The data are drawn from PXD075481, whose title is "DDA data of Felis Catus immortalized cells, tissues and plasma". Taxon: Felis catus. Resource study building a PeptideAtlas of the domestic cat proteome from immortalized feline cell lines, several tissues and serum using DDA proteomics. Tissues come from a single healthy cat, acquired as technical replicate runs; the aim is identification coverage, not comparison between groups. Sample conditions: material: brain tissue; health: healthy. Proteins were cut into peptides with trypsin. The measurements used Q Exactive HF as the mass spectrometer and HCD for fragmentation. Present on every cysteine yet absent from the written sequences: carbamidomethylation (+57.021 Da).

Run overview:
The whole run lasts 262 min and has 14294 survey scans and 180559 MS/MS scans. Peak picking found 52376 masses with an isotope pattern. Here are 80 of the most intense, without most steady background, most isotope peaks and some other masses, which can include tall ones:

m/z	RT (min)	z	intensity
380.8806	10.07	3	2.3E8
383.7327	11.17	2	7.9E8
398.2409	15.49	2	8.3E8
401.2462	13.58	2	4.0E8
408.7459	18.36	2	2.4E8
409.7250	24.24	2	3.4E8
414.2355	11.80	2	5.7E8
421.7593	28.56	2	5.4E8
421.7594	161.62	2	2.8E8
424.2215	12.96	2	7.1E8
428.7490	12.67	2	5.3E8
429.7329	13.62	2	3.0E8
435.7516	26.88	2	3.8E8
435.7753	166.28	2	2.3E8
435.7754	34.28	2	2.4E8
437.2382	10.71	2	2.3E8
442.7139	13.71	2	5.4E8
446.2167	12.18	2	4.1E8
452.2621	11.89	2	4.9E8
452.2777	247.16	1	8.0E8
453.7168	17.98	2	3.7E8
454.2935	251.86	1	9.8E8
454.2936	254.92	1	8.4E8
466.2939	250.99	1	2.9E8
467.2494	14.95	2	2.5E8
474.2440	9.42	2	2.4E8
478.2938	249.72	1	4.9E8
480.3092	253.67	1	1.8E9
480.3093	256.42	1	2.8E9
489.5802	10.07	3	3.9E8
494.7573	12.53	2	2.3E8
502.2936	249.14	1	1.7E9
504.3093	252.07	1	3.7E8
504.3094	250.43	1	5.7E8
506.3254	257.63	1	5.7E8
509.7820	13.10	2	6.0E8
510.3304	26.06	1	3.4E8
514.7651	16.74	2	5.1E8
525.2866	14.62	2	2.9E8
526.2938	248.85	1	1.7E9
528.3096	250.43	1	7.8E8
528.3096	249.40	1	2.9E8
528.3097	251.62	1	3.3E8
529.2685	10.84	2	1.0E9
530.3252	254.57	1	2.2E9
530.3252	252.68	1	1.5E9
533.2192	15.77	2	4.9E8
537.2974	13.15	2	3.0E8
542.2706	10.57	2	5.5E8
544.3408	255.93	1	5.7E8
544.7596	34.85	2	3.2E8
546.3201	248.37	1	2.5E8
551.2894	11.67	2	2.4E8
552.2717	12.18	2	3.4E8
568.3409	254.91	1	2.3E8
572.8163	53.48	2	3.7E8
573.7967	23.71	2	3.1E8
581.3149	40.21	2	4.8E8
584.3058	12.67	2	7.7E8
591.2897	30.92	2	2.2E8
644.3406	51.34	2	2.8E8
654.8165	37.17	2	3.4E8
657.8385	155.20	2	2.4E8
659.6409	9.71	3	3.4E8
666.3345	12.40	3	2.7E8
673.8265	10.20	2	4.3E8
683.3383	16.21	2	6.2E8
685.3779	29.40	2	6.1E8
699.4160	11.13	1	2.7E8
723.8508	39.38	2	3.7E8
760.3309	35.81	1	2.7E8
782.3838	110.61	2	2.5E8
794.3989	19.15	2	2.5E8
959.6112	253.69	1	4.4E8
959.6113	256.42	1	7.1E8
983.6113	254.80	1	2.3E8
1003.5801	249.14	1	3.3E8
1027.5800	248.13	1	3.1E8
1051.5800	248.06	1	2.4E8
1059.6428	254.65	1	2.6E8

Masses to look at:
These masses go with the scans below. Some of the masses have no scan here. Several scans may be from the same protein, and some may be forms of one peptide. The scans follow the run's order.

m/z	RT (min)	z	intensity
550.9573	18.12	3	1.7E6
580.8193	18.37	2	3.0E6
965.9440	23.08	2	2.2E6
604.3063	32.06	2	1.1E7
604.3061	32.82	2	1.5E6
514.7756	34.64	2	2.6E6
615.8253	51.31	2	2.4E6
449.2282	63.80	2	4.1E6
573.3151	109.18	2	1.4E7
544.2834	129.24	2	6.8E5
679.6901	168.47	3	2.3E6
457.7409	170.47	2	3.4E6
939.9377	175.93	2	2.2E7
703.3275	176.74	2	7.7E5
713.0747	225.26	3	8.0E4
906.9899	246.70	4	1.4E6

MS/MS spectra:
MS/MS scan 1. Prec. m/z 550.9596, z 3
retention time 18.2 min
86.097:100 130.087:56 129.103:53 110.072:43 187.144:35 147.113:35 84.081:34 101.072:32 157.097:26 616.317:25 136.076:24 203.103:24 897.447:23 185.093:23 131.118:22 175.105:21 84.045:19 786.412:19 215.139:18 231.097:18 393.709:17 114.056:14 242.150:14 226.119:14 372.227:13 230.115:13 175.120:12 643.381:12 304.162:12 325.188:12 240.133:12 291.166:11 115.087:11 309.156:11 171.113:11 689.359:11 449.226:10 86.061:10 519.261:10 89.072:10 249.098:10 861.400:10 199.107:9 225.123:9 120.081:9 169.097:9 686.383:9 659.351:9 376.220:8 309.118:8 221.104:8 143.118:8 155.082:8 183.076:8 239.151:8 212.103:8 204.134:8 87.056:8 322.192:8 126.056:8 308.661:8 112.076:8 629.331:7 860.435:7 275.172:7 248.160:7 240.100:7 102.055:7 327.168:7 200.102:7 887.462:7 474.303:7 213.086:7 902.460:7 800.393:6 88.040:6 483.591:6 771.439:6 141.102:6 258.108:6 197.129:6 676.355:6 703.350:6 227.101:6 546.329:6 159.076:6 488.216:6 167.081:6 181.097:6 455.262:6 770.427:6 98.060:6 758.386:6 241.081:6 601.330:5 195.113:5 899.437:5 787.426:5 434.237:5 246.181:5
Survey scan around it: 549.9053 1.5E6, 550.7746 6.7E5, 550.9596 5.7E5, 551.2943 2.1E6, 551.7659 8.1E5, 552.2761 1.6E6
Likeliest peptide: TTPPTQKPPSPPMSGK, probability 99%
Fragment assignments: [(147.113, "y1+"), (204.134, "y2+"), (291.166, "y3+"), (519.261, "y5+"), (616.317, "y6+"), (308.661, "y6++"), (703.350, "y7+"), (800.393, "y8+"), (897.447, "y9+"), (449.226, "y9++"), (676.355, "y13++"), (483.591, "y14+++"), (203.103, "b2+"), (129.103, "y1-H2O+"), (130.087, "y1-NH3+"), (185.093, "b2-H2O+"), (175.105, "a2+"), (309.156, "internal PTQ-H2O"), (327.168, "internal PTQ"), (455.262, "internal PTQK"), (84.045, "immonium Q-NH3"), (84.081, "immonium K-NH3"), (101.072, "immonium Q")]

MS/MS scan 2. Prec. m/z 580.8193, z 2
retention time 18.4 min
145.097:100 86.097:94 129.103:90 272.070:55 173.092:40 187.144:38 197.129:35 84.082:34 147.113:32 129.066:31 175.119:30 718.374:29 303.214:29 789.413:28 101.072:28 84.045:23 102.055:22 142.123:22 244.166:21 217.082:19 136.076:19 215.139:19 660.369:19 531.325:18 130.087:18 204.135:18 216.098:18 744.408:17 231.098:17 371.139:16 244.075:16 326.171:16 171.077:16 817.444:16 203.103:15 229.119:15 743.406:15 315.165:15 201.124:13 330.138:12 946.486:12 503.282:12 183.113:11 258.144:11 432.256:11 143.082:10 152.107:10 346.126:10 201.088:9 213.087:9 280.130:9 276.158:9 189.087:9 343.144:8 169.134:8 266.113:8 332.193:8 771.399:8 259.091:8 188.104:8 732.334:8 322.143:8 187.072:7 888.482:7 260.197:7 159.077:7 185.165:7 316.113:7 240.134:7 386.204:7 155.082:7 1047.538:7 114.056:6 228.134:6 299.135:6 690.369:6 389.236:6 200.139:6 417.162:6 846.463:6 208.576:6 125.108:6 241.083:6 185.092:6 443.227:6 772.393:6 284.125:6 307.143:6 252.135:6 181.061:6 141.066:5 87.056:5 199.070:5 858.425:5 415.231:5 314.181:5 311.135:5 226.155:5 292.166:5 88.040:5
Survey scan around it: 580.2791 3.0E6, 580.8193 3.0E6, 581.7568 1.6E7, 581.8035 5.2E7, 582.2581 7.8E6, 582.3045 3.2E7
Likeliest peptide: LTEVSQNIEK, probability 99%
Fragment assignments: [(147.113, "y1+"), (276.158, "y2+"), (389.236, "y3+"), (503.282, "y4+"), (718.374, "y6+"), (817.444, "y7+"), (946.486, "y8+"), (1047.538, "y9+"), (215.139, "b2+"), (772.393, "b7+"), (129.103, "y1-H2O+"), (130.087, "y1-NH3+"), (258.144, "y2-H2O+"), (197.129, "b2-H2O+"), (326.171, "b3-H2O+"), (187.144, "a2+"), (315.165, "internal VSQ"), (443.227, "internal SQNI"), (84.045, "immonium E-H2O"), (84.082, "immonium K-NH3"), (86.097, "immonium L/I"), (87.056, "immonium N"), (101.072, "immonium Q"), (102.055, "immonium E")]

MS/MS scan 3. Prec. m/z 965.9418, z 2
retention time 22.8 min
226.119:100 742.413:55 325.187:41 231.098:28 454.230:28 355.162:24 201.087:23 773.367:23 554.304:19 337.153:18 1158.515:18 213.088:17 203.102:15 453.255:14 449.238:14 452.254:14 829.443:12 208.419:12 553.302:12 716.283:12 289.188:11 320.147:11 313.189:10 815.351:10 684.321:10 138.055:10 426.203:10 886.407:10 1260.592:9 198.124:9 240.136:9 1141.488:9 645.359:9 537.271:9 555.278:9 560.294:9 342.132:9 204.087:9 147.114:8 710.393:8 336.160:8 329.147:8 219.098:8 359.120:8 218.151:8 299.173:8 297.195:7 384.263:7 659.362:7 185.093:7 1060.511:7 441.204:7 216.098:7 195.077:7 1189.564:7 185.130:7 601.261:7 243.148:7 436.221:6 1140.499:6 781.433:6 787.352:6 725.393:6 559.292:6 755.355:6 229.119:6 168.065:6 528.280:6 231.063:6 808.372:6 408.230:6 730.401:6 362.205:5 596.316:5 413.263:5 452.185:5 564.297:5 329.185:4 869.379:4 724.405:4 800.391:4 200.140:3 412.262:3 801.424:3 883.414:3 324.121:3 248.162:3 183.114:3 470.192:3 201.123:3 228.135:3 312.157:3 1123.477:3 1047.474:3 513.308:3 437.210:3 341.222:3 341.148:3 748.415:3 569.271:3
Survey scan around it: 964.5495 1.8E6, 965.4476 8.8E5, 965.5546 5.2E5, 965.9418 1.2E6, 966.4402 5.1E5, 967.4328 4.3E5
Likeliest peptide: DDQKNDVAGSQPQVETEA, probability 99%
Fragment assignments: [(219.098, "y2+"), (320.147, "y3+"), (773.367, "y7+"), (231.063, "b2+"), (359.120, "b3+"), (601.261, "b5+"), (716.283, "b6+"), (815.351, "b7+"), (886.407, "b8+"), (1158.515, "b11+"), (201.087, "y2-H2O+"), (755.355, "y7-H2O+"), (883.414, "y8-H2O+"), (470.192, "b4-NH3+"), (869.379, "b8-NH3+"), (1140.499, "b11-H2O+"), (1141.488, "b11-NH3+")]
Apparently also in the isolation window: VTDPQEAECASPPVSNTK [z=2] - y1+ 147.114, b2+ 201.123, y2+ 248.162, y3+ 362.205, y4+ 449.238, y6+ 645.359, y7+ 742.413, y8+ 829.443, y10+ 1060.511, y12+ 1260.592

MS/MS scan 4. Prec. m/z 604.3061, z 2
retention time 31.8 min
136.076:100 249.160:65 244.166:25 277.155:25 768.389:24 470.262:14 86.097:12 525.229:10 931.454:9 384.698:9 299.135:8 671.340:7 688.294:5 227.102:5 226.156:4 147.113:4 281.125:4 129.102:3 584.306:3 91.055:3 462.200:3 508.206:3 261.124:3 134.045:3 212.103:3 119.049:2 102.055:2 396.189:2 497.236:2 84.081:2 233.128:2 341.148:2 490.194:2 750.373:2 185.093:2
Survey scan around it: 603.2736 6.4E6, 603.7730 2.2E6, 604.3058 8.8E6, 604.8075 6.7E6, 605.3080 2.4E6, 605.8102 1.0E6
Likeliest peptide: YLYPSNPEPK, probability 99%
Fragment assignments: [(147.113, "y1+"), (244.166, "y2+"), (470.262, "y4+"), (584.306, "y5+"), (671.340, "y6+"), (768.389, "y7+"), (384.698, "y7++"), (931.454, "y8+"), (277.155, "b2+"), (129.102, "y1-H2O+"), (226.156, "y2-H2O+"), (750.373, "y7-H2O+"), (249.160, "a2+"), (185.093, "internal PS"), (212.103, "internal NP"), (227.102, "internal PE"), (233.128, "internal YP-CO"), (261.124, "internal YP"), (281.125, "internal PSN-H2O"), (299.135, "internal PSN"), (341.148, "internal NPE"), (396.189, "internal PSNP"), (462.200, "internal YPSN"), (525.229, "internal PSNPE"), (84.081, "immonium K-NH3"), (86.097, "immonium L/I"), (102.055, "immonium E"), (136.076, "immonium Y")]

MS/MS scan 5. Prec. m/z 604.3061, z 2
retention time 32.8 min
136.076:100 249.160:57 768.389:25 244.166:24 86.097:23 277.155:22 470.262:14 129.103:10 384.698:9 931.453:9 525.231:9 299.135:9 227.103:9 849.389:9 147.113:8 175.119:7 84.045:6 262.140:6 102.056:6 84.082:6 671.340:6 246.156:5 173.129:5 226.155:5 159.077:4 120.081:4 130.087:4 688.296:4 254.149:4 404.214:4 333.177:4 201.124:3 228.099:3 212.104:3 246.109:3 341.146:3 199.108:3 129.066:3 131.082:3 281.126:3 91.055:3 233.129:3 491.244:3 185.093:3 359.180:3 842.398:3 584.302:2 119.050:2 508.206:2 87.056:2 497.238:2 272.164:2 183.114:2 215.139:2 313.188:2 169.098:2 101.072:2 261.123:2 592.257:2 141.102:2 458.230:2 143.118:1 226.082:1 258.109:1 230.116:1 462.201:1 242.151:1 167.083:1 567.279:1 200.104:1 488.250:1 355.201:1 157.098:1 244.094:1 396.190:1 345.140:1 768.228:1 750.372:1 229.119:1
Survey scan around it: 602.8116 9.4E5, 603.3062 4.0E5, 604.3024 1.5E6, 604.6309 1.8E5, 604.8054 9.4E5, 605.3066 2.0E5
Same precursor as scan 4. Shared peaks include scan 4's y1+, y2+, y4+, y5+, y6+, y7+, y7++ and y8+.
Likeliest peptide: YLYPSNPEPK, probability 99%
Fragment assignments: [(147.113, "y1+"), (244.166, "y2+"), (470.262, "y4+"), (584.302, "y5+"), (671.340, "y6+"), (768.389, "y7+"), (384.698, "y7++"), (931.453, "y8+"), (277.155, "b2+"), (129.103, "y1-H2O+"), (130.087, "y1-NH3+"), (226.155, "y2-H2O+"), (355.201, "y3-H2O+"), (567.279, "y5-NH3+"), (750.372, "y7-H2O+"), (249.160, "a2+"), (157.098, "internal PS-CO"), (167.083, "internal PS-H2O"), (185.093, "internal PS"), (199.108, "internal PE-CO"), (212.104, "internal NP"), (227.103, "internal PE"), (233.129, "internal YP-CO"), (261.123, "internal YP"), (281.126, "internal PSN-H2O"), (299.135, "internal PSN"), (341.146, "internal NPE"), (396.190, "internal PSNP"), (462.201, "internal YPSN"), (525.231, "internal PSNPE"), (84.045, "immonium E-H2O"), (84.082, "immonium K-NH3"), (86.097, "immonium L/I"), (87.056, "immonium N"), (102.056, "immonium E"), (136.076, "immonium Y")]

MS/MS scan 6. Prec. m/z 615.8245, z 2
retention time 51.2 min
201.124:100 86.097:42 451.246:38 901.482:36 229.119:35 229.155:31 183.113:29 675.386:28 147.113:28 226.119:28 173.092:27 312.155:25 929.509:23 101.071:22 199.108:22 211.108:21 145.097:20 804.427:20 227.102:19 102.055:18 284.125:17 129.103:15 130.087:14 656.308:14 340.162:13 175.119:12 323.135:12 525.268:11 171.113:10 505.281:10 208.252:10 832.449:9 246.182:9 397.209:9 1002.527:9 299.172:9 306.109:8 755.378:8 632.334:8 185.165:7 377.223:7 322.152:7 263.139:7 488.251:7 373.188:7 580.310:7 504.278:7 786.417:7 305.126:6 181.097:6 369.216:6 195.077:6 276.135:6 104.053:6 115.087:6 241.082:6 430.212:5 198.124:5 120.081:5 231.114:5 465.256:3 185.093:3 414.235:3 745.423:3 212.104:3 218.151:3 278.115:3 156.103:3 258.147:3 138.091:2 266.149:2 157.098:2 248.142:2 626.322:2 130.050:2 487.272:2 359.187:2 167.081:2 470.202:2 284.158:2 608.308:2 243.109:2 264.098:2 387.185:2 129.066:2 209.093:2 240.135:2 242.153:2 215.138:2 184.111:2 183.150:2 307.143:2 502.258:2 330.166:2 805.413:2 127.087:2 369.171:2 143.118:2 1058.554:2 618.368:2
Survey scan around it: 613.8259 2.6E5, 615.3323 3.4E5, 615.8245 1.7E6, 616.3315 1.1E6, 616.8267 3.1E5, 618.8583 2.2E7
Likeliest peptide: TAEPSLQSLER, probability 99%
Fragment assignments: [(175.119, "y1+"), (504.278, "y4+"), (632.334, "y5+"), (745.423, "y6+"), (832.449, "y7+"), (929.509, "y8+"), (465.256, "y8++"), (1058.554, "y9+"), (173.092, "b2+"), (284.125, "b3-H2O+"), (145.097, "a2+"), (86.097, "immonium L/I"), (101.071, "immonium Q"), (102.055, "immonium E")]

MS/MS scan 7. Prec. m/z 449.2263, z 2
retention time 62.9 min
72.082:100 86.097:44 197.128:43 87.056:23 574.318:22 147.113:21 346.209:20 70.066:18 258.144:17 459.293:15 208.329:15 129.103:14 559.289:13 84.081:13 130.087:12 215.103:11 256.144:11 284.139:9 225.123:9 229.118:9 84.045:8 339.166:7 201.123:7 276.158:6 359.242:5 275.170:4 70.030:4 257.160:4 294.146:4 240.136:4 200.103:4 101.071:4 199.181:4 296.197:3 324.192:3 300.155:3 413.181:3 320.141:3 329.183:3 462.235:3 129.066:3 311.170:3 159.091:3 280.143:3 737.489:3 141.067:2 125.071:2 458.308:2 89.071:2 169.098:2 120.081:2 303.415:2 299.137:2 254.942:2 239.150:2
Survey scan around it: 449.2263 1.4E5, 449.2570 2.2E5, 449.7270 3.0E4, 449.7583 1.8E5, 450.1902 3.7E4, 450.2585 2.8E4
Likeliest peptide: (-17.03)-QLNPWEK, probability 99%
Fragment assignments: [(147.113, "y1+"), (276.158, "y2+"), (462.235, "y3+"), (559.289, "y4+"), (280.143, "y4++"), (225.123, "b2+"), (339.166, "b3+"), (129.103, "y1-H2O+"), (130.087, "y1-NH3+"), (258.144, "y2-H2O+"), (84.045, "a1+"), (197.128, "a2+"), (311.170, "a3+"), (413.181, "internal PWE"), (70.066, "immonium P"), (84.081, "immonium K-NH3"), (86.097, "immonium L/I"), (87.056, "immonium N"), (101.071, "immonium Q"), (159.091, "immonium W")]

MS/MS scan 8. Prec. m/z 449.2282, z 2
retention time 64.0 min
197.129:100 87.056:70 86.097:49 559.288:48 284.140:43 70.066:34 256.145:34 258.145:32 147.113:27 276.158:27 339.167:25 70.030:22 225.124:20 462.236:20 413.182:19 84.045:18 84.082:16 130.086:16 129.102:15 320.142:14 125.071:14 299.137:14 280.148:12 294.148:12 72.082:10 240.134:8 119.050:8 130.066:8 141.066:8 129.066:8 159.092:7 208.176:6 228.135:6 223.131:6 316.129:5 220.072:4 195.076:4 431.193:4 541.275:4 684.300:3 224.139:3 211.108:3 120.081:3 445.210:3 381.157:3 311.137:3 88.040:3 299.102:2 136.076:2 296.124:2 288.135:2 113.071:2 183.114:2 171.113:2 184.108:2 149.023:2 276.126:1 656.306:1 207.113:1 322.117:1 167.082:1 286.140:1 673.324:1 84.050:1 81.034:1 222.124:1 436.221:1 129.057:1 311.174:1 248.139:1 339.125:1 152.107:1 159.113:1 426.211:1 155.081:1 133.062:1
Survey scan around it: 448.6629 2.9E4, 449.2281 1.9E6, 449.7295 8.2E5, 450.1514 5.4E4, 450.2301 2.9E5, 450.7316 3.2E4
Same precursor as scan 7. Recurring here: that scan's b2+, b3+, y1+, y2+, y3+, y4+ and y4++.
Likeliest peptide: (-17.03)-QLNPWEK, probability 99%
Fragment assignments: [(147.113, "y1+"), (276.158, "y2+"), (462.236, "y3+"), (559.288, "y4+"), (280.148, "y4++"), (225.124, "b2+"), (339.167, "b3+"), (436.221, "b4+"), (129.102, "y1-H2O+"), (130.086, "y1-NH3+"), (258.145, "y2-H2O+"), (445.210, "y3-NH3+"), (541.275, "y4-H2O+"), (656.306, "y5-NH3+"), (207.113, "b2-H2O+"), (84.045, "a1+"), (197.129, "a2+"), (311.174, "a3+"), (228.135, "internal LN"), (256.145, "internal PW-CO"), (284.140, "internal PW"), (288.135, "internal WE-CO"), (316.129, "internal WE"), (413.182, "internal PWE"), (70.066, "immonium P"), (84.082, "immonium K-NH3"), (86.097, "immonium L/I"), (87.056, "immonium N"), (159.092, "immonium W")]

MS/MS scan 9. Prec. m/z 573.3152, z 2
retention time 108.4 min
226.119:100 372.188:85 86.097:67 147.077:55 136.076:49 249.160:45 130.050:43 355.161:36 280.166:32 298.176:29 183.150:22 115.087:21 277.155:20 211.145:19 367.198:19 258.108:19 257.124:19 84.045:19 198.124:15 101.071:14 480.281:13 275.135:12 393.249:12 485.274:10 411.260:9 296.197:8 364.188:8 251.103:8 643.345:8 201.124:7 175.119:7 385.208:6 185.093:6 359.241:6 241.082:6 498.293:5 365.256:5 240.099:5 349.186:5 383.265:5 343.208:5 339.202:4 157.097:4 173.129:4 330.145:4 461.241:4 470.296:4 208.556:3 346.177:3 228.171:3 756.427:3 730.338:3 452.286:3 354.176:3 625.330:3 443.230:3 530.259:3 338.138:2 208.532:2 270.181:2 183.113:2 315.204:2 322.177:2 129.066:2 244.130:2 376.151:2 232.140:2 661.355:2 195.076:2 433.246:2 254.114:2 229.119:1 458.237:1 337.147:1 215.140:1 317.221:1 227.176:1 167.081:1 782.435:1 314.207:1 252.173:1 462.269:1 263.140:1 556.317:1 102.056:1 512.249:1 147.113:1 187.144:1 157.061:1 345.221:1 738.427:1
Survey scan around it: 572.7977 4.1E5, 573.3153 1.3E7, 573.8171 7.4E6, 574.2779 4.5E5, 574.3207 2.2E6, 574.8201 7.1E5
Likeliest peptide: IYSPLSLPQQ, probability 99%
Fragment assignments: [(147.077, "y1+"), (275.135, "y2+"), (372.188, "y3+"), (485.274, "y4+"), (782.435, "y7+"), (277.155, "b2+"), (364.188, "b3+"), (461.241, "b4+"), (661.355, "b6+"), (129.066, "y1-H2O+"), (130.050, "y1-NH3+"), (257.124, "y2-H2O+"), (258.108, "y2-NH3+"), (354.176, "y3-H2O+"), (355.161, "y3-NH3+"), (346.177, "b3-H2O+"), (443.230, "b4-H2O+"), (556.317, "b5-H2O+"), (643.345, "b6-H2O+"), (756.427, "b7-H2O+"), (249.160, "a2+"), (433.246, "a4+"), (157.097, "internal SP-CO"), (167.081, "internal SP-H2O"), (173.129, "internal LS-CO"), (183.113, "internal LS-H2O"), (183.150, "internal PL-CO"), (185.093, "internal SP"), (198.124, "internal PQ-CO"), (201.124, "internal LS"), (211.145, "internal PL"), (226.119, "internal PQ"), (251.103, "internal YS"), (280.166, "internal SPL-H2O"), (296.197, "internal LSL-H2O"), (298.176, "internal SPL"), (314.207, "internal LSL"), (339.202, "internal LPQ"), (385.208, "internal SPLS"), (411.260, "internal PLSL"), (84.045, "immonium Q-NH3"), (86.097, "immonium L/I"), (101.071, "immonium Q"), (136.076, "immonium Y")]

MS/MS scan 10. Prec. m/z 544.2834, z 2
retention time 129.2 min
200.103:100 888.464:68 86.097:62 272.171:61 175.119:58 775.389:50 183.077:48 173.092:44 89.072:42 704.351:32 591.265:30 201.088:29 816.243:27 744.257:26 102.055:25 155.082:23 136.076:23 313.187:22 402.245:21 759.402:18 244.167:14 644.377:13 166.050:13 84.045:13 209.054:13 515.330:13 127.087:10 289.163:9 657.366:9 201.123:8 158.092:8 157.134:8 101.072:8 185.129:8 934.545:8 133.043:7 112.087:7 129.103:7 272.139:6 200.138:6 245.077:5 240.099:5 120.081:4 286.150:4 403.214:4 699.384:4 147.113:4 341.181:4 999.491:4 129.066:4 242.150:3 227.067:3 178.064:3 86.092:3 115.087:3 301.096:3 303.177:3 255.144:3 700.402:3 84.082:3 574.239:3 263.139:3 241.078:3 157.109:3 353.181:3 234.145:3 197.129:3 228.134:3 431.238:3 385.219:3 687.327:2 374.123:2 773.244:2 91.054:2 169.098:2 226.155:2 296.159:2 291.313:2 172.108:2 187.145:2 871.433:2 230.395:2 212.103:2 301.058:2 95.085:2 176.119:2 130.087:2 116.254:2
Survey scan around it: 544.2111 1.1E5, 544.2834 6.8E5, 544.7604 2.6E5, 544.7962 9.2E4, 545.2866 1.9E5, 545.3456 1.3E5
Likeliest peptide: AQLAICQQR, probability 99%
Fragment assignments: [(175.119, "y1+"), (303.177, "y2+"), (431.238, "y3+"), (591.265, "y4+"), (704.351, "y5+"), (775.389, "y6+"), (888.464, "y7+"), (200.103, "b2+"), (313.187, "b3+"), (157.109, "y1-H2O+"), (158.092, "y1-NH3+"), (286.150, "y2-NH3+"), (574.239, "y4-NH3+"), (687.327, "y5-NH3+"), (183.077, "b2-NH3+"), (296.159, "b3-NH3+"), (172.108, "a2+"), (157.134, "internal LA-CO"), (185.129, "internal LA"), (242.150, "internal QL"), (84.045, "immonium Q-NH3"), (86.097, "immonium L/I"), (101.072, "immonium Q"), (112.087, "immonium R-NH3"), (133.043, "immonium C(cam)")]

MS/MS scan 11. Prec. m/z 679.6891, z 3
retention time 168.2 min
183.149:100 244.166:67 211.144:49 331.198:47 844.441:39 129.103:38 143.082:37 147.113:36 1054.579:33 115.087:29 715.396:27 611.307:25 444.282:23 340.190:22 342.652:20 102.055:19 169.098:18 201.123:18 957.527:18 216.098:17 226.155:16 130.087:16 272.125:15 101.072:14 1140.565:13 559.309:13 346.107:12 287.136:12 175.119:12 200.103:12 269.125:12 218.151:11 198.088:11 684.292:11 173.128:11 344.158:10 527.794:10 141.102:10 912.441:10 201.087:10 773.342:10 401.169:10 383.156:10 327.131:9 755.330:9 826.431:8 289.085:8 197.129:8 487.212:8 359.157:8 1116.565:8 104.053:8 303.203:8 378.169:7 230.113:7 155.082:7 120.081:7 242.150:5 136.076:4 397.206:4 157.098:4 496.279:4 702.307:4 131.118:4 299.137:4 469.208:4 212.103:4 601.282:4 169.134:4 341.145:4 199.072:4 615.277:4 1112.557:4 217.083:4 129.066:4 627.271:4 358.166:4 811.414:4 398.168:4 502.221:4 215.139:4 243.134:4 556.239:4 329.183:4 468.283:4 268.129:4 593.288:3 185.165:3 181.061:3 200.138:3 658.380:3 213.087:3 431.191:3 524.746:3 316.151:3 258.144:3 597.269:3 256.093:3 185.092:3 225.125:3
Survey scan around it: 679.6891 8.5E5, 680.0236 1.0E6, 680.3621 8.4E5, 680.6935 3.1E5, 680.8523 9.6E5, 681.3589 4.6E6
Likeliest peptide: AAESGAQSAPLPLEGVDISPK, probability 99%
Fragment assignments: [(147.113, "y1+"), (244.166, "y2+"), (331.198, "y3+"), (444.282, "y4+"), (559.309, "y5+"), (658.380, "y6+"), (715.396, "y7+"), (844.441, "y8+"), (957.527, "y9+"), (1054.579, "y10+"), (527.794, "y10++"), (143.082, "b2+"), (272.125, "b3+"), (359.157, "b4+"), (487.212, "b6+"), (615.277, "b7+"), (702.307, "b8+"), (773.342, "b9+"), (129.103, "y1-H2O+"), (130.087, "y1-NH3+"), (226.155, "y2-H2O+"), (157.098, "y3-H2O++"), (826.431, "y8-H2O+"), (341.145, "b4-H2O+"), (398.168, "b5-H2O+"), (469.208, "b6-H2O+"), (597.269, "b7-H2O+"), (684.292, "b8-H2O+"), (755.330, "b9-H2O+"), (115.087, "a2+"), (129.066, "internal GA"), (141.102, "internal AP-CO"), (169.098, "internal AP"), (173.128, "internal IS-CO"), (183.149, "internal PL-CO"), (185.092, "internal SP"), (198.088, "internal QS-H2O"), (199.072, "internal ES-H2O"), (200.103, "internal AQ"), (201.087, "internal AE"), (201.123, "internal IS"), (211.144, "internal PL"), (215.139, "internal LE-CO"), (216.098, "internal QS"), (217.083, "internal ES"), (225.125, "internal LE-H2O"), (243.134, "internal LE"), (269.125, "internal AQS-H2O"), (287.136, "internal AQS"), (316.151, "internal DIS"), (344.158, "internal SGAQ"), (397.206, "internal PLEG"), (401.169, "internal EGVD"), (496.279, "internal PLEGV"), (611.307, "internal PLEGVD"), (101.072, "immonium Q"), (102.055, "immonium E")]

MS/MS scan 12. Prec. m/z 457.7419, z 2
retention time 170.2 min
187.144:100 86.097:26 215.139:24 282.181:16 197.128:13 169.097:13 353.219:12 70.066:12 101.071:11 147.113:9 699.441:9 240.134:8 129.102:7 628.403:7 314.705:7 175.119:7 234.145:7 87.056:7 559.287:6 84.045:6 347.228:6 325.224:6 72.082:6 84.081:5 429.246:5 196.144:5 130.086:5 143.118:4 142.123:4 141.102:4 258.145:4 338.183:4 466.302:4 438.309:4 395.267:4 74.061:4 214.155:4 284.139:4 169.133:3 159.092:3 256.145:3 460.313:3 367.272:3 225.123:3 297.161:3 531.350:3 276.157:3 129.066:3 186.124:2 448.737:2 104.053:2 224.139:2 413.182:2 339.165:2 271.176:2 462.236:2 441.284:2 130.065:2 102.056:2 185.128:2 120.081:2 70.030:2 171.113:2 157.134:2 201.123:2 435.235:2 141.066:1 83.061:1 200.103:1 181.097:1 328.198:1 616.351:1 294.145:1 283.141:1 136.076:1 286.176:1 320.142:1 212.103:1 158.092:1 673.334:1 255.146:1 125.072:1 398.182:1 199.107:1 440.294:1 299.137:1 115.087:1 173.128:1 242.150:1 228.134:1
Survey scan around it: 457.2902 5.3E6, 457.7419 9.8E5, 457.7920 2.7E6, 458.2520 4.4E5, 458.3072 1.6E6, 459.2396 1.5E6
Compared with scan 8, the neutral mass is about 17.03 Da heavier. Shared peaks include scan 8's y1+, y2+, y3+ and y4+. Shifted by that mass: that scan's b2+ to 242.150.
Likeliest peptide: QLNPWEK, probability 98%
Fragment assignments: [(147.113, "y1+"), (276.157, "y2+"), (462.236, "y3+"), (559.287, "y4+"), (673.334, "y5+"), (242.150, "b2+"), (129.102, "y1-H2O+"), (130.086, "y1-NH3+"), (258.145, "y2-H2O+"), (224.139, "b2-H2O+"), (225.123, "b2-NH3+"), (338.183, "b3-H2O+"), (339.165, "b3-NH3+"), (435.235, "b4-H2O+"), (101.071, "a1+"), (214.155, "a2+"), (328.198, "a3+"), (448.737, "precursor-H2O++"), (398.182, "internal NPW"), (413.182, "internal PWE"), (70.066, "immonium P"), (84.045, "immonium E-H2O"), (84.081, "immonium K-NH3"), (86.097, "immonium L/I"), (87.056, "immonium N"), (102.056, "immonium E"), (159.092, "immonium W")]
Apparently also in the isolation window: TIAPALISK [z=2] - b2+ 215.139, y2+ 234.145, b3+ 286.176, y3+ 347.228, y4+ 460.313, y5+ 531.350, y6+ 628.403, y7+ 699.441

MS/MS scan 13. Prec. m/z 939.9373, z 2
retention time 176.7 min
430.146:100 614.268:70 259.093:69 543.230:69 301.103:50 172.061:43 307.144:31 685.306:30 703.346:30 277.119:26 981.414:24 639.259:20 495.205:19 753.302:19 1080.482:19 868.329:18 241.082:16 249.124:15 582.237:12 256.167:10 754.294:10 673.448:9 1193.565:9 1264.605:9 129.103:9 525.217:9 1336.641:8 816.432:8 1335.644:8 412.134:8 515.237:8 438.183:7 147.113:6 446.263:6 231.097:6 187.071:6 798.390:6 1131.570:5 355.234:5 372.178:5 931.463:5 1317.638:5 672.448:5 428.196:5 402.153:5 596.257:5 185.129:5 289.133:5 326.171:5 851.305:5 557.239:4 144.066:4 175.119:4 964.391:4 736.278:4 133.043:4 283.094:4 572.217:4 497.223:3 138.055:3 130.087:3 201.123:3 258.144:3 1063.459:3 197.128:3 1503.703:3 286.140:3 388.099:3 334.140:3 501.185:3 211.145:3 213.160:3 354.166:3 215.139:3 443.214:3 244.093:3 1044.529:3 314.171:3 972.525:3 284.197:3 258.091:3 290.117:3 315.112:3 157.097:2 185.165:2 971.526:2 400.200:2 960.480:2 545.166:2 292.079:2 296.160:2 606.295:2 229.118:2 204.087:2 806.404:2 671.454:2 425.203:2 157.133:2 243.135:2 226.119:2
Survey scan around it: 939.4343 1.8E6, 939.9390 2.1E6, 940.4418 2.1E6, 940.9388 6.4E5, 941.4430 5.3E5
Likeliest peptide: FEVGEGESLDLPCGLEK, probability 90%
Fragment assignments: [(147.113, "y1+"), (446.263, "y4+"), (606.295, "y5+"), (703.346, "y6+"), (816.432, "y7+"), (931.463, "y8+"), (1131.570, "y10+"), (1317.638, "y12+"), (1503.703, "y14+"), (277.119, "b2+"), (1063.459, "b10+"), (129.103, "y1-H2O+"), (130.087, "y1-NH3+"), (258.144, "y2-H2O+"), (249.124, "a2+"), (133.043, "immonium C(cam)")]

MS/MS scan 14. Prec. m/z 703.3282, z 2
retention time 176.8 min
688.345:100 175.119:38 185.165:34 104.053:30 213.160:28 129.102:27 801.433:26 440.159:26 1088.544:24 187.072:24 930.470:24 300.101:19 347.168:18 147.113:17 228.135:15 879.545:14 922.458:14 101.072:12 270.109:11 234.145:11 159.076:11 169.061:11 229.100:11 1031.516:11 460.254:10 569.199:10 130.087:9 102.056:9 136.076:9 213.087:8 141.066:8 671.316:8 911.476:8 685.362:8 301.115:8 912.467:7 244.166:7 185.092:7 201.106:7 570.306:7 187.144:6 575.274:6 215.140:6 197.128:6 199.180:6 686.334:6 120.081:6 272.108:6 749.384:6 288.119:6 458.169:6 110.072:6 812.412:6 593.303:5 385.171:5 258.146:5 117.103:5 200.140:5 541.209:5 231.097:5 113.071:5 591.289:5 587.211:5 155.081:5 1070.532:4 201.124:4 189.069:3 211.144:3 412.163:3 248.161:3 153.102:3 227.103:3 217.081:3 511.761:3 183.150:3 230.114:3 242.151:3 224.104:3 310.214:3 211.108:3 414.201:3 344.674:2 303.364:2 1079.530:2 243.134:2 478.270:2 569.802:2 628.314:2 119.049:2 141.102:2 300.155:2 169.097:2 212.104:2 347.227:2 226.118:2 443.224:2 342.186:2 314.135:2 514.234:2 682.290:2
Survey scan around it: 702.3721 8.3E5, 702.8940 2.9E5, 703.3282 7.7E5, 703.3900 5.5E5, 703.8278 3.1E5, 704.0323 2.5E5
Likeliest peptide: EGMGTELPMIGDR, probability 99%
Fragment assignments: [(175.119, "y1+"), (347.168, "y3+"), (460.254, "y4+"), (591.289, "y5+"), (688.345, "y6+"), (344.674, "y6++"), (801.433, "y7+"), (930.470, "y8+"), (1031.516, "y9+"), (1088.544, "y10+"), (187.072, "b2+"), (443.224, "y4-NH3+"), (671.316, "y6-NH3+"), (912.467, "y8-H2O+"), (1070.532, "y10-H2O+"), (169.061, "b2-H2O+"), (300.101, "b3-H2O+"), (458.169, "b5-H2O+"), (587.211, "b6-H2O+"), (102.056, "a1+"), (159.076, "a2+"), (183.150, "internal LP-CO"), (189.069, "internal GM"), (201.106, "internal PM-CO"), (211.144, "internal LP"), (213.087, "internal TE-H2O"), (215.140, "internal EL-CO"), (229.100, "internal PM"), (231.097, "internal TE"), (243.134, "internal EL"), (270.109, "internal GTE-H2O"), (288.119, "internal GTE"), (342.186, "internal LPM"), (514.234, "internal PMIGD"), (104.053, "immonium M")]

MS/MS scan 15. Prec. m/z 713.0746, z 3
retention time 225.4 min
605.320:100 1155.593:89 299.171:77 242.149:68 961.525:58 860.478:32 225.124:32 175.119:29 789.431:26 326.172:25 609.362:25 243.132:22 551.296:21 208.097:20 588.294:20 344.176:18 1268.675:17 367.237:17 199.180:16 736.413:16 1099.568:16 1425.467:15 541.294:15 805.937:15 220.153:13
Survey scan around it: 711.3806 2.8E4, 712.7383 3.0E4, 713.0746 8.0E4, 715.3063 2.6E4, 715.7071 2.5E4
Likeliest peptide: LQGLLETLLGHTAAIPFWR as its M+1 isotope, probability 99%
Fragment assignments: [(175.119, "y1+"), (605.320, "y4+"), (789.431, "y6+"), (860.478, "y7+"), (961.525, "y8+"), (1155.593, "y10+"), (1268.675, "y11+"), (242.149, "b2+"), (299.171, "b3+"), (344.176, "y2-NH3+"), (588.294, "y4-NH3+"), (225.124, "b2-NH3+"), (243.132, "internal LE")]

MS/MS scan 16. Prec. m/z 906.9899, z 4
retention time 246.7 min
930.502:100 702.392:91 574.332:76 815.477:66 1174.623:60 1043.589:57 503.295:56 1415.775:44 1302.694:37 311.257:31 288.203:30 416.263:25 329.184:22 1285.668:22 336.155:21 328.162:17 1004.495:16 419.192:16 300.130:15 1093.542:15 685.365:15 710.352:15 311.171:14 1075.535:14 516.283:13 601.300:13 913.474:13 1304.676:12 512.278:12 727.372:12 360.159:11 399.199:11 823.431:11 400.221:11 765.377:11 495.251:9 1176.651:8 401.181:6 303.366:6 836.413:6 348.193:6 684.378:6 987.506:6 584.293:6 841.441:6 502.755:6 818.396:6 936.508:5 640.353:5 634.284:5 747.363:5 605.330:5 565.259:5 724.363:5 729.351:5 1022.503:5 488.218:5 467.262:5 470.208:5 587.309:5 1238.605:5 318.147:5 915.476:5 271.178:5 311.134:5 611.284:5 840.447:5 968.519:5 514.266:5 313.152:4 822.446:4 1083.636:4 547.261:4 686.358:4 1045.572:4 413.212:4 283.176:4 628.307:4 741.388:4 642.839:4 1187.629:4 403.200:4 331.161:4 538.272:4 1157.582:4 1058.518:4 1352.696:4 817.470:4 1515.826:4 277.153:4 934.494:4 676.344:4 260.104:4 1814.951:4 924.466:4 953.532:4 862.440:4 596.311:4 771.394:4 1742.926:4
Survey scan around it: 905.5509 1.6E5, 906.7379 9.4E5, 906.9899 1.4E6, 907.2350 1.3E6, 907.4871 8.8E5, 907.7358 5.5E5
Likeliest peptide: AYTTQSLASVAYLINTLANNVLQMLDIQASQLR as its M+1 isotope, probability 75%; AYTTQSLASVAYLIN(+0.98)TLANNVLQMLDIQASQLR, probability 10%; AYTTQSLASVAYLINTLAN(+0.98)NVLQMLDIQASQLR, probability 5%
Fragment assignments (first sequence): [(288.203, "y2+"), (416.263, "y3+"), (503.295, "y4+"), (574.332, "y5+"), (702.392, "y6+"), (815.477, "y7+"), (930.502, "y8+"), (1043.589, "y9+"), (1174.623, "y10+"), (1302.694, "y11+"), (1415.775, "y12+"), (1742.926, "y15+"), (336.155, "b3+"), (565.259, "b5+"), (765.377, "b7+"), (836.413, "b8+"), (1022.503, "b10+"), (1093.542, "b11+"), (271.178, "y2-NH3+"), (684.378, "y6-H2O+"), (685.365, "y6-NH3+"), (913.474, "y8-NH3+"), (1157.582, "y10-NH3+"), (1285.668, "y11-NH3+"), (642.839, "y11-H2O++"), (318.147, "b3-H2O+"), (419.192, "b4-H2O+"), (547.261, "b5-H2O+"), (634.284, "b6-H2O+"), (747.363, "b7-H2O+"), (818.396, "b8-H2O+"), (1004.495, "b10-H2O+"), (1075.535, "b11-H2O+"), (1238.605, "b12-H2O+"), (1352.696, "b13-NH3+"), (260.104, "internal QM"), (277.153, "internal YL"), (300.130, "internal ANN"), (311.171, "internal QSL-H2O"), (313.152, "internal TTQ-H2O"), (328.162, "internal NNV"), (329.184, "internal QSL"), (331.161, "internal TTQ"), (348.193, "internal AYL"), (360.159, "internal MLD"), (399.199, "internal ANNV"), (400.221, "internal QSLA"), (413.212, "internal LANN"), (488.218, "internal QMLD")]

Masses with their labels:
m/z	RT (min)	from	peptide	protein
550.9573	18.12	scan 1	TTPPTQKPPSPPMSGK	ABI2
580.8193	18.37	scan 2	LTEVSQNIEK	FNBP1
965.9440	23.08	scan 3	DDQKNDVAGSQPQVETEA	FKBP4
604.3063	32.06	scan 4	YLYPSNPEPK	ATPase8
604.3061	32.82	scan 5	YLYPSNPEPK	ATPase8
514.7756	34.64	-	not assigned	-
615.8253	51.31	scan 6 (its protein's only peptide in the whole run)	TAEPSLQSLER	TTYH3 (rests on one peptide)
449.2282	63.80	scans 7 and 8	(-17.03)-QLNPWEK	ATPase8
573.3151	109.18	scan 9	IYSPLSLPQQ	ATPase8
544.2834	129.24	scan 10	AQLAICQQR	FKBP4
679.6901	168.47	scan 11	AAESGAQSAPLPLEGVDISPK	FKBP4
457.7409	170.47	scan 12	QLNPWEK	ATPase8
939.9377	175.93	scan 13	FEVGEGESLDLPCGLEK	FKBP4
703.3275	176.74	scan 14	EGMGTELPMIGDR	FKBP4
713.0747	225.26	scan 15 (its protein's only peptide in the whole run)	LQGLLETLLGHTAAIPFWR as its M+1 isotope	TTYH3 (rests on one peptide)
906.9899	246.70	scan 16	AYTTQSLASVAYLINTLANNVLQMLDIQASQLR as its M+1 isotope (uncertain)	ABI2

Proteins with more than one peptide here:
- Scans 1 and 16: 2 peptides of Abl interactor 2 (ABI2, A0ABI8A588). These scans cover residues 52-84 and 168-183 of its 544 residues.
- Scans 3, 10, 11, 13 and 14: 5 peptides of peptidylprolyl isomerase (FKBP4, A0ABI7Z7C6). These scans cover residues 8-28, 40-52, 190-206, 391-399 and 442-459 of its 459 residues.
- Scans 4, 5, 7, 8, 9 and 12: 3 peptides of ATP synthase complex subunit 8 (ATPase8, Q7HLH2). These scans cover residues 31-40, 47-53 and 58-67 of its 67 residues.
- Scans 6 and 15: 2 peptides of Protein tweety homolog (TTYH3, A0ABI7W4G0). These scans cover residues 192-202 and 217-235 of its 570 residues.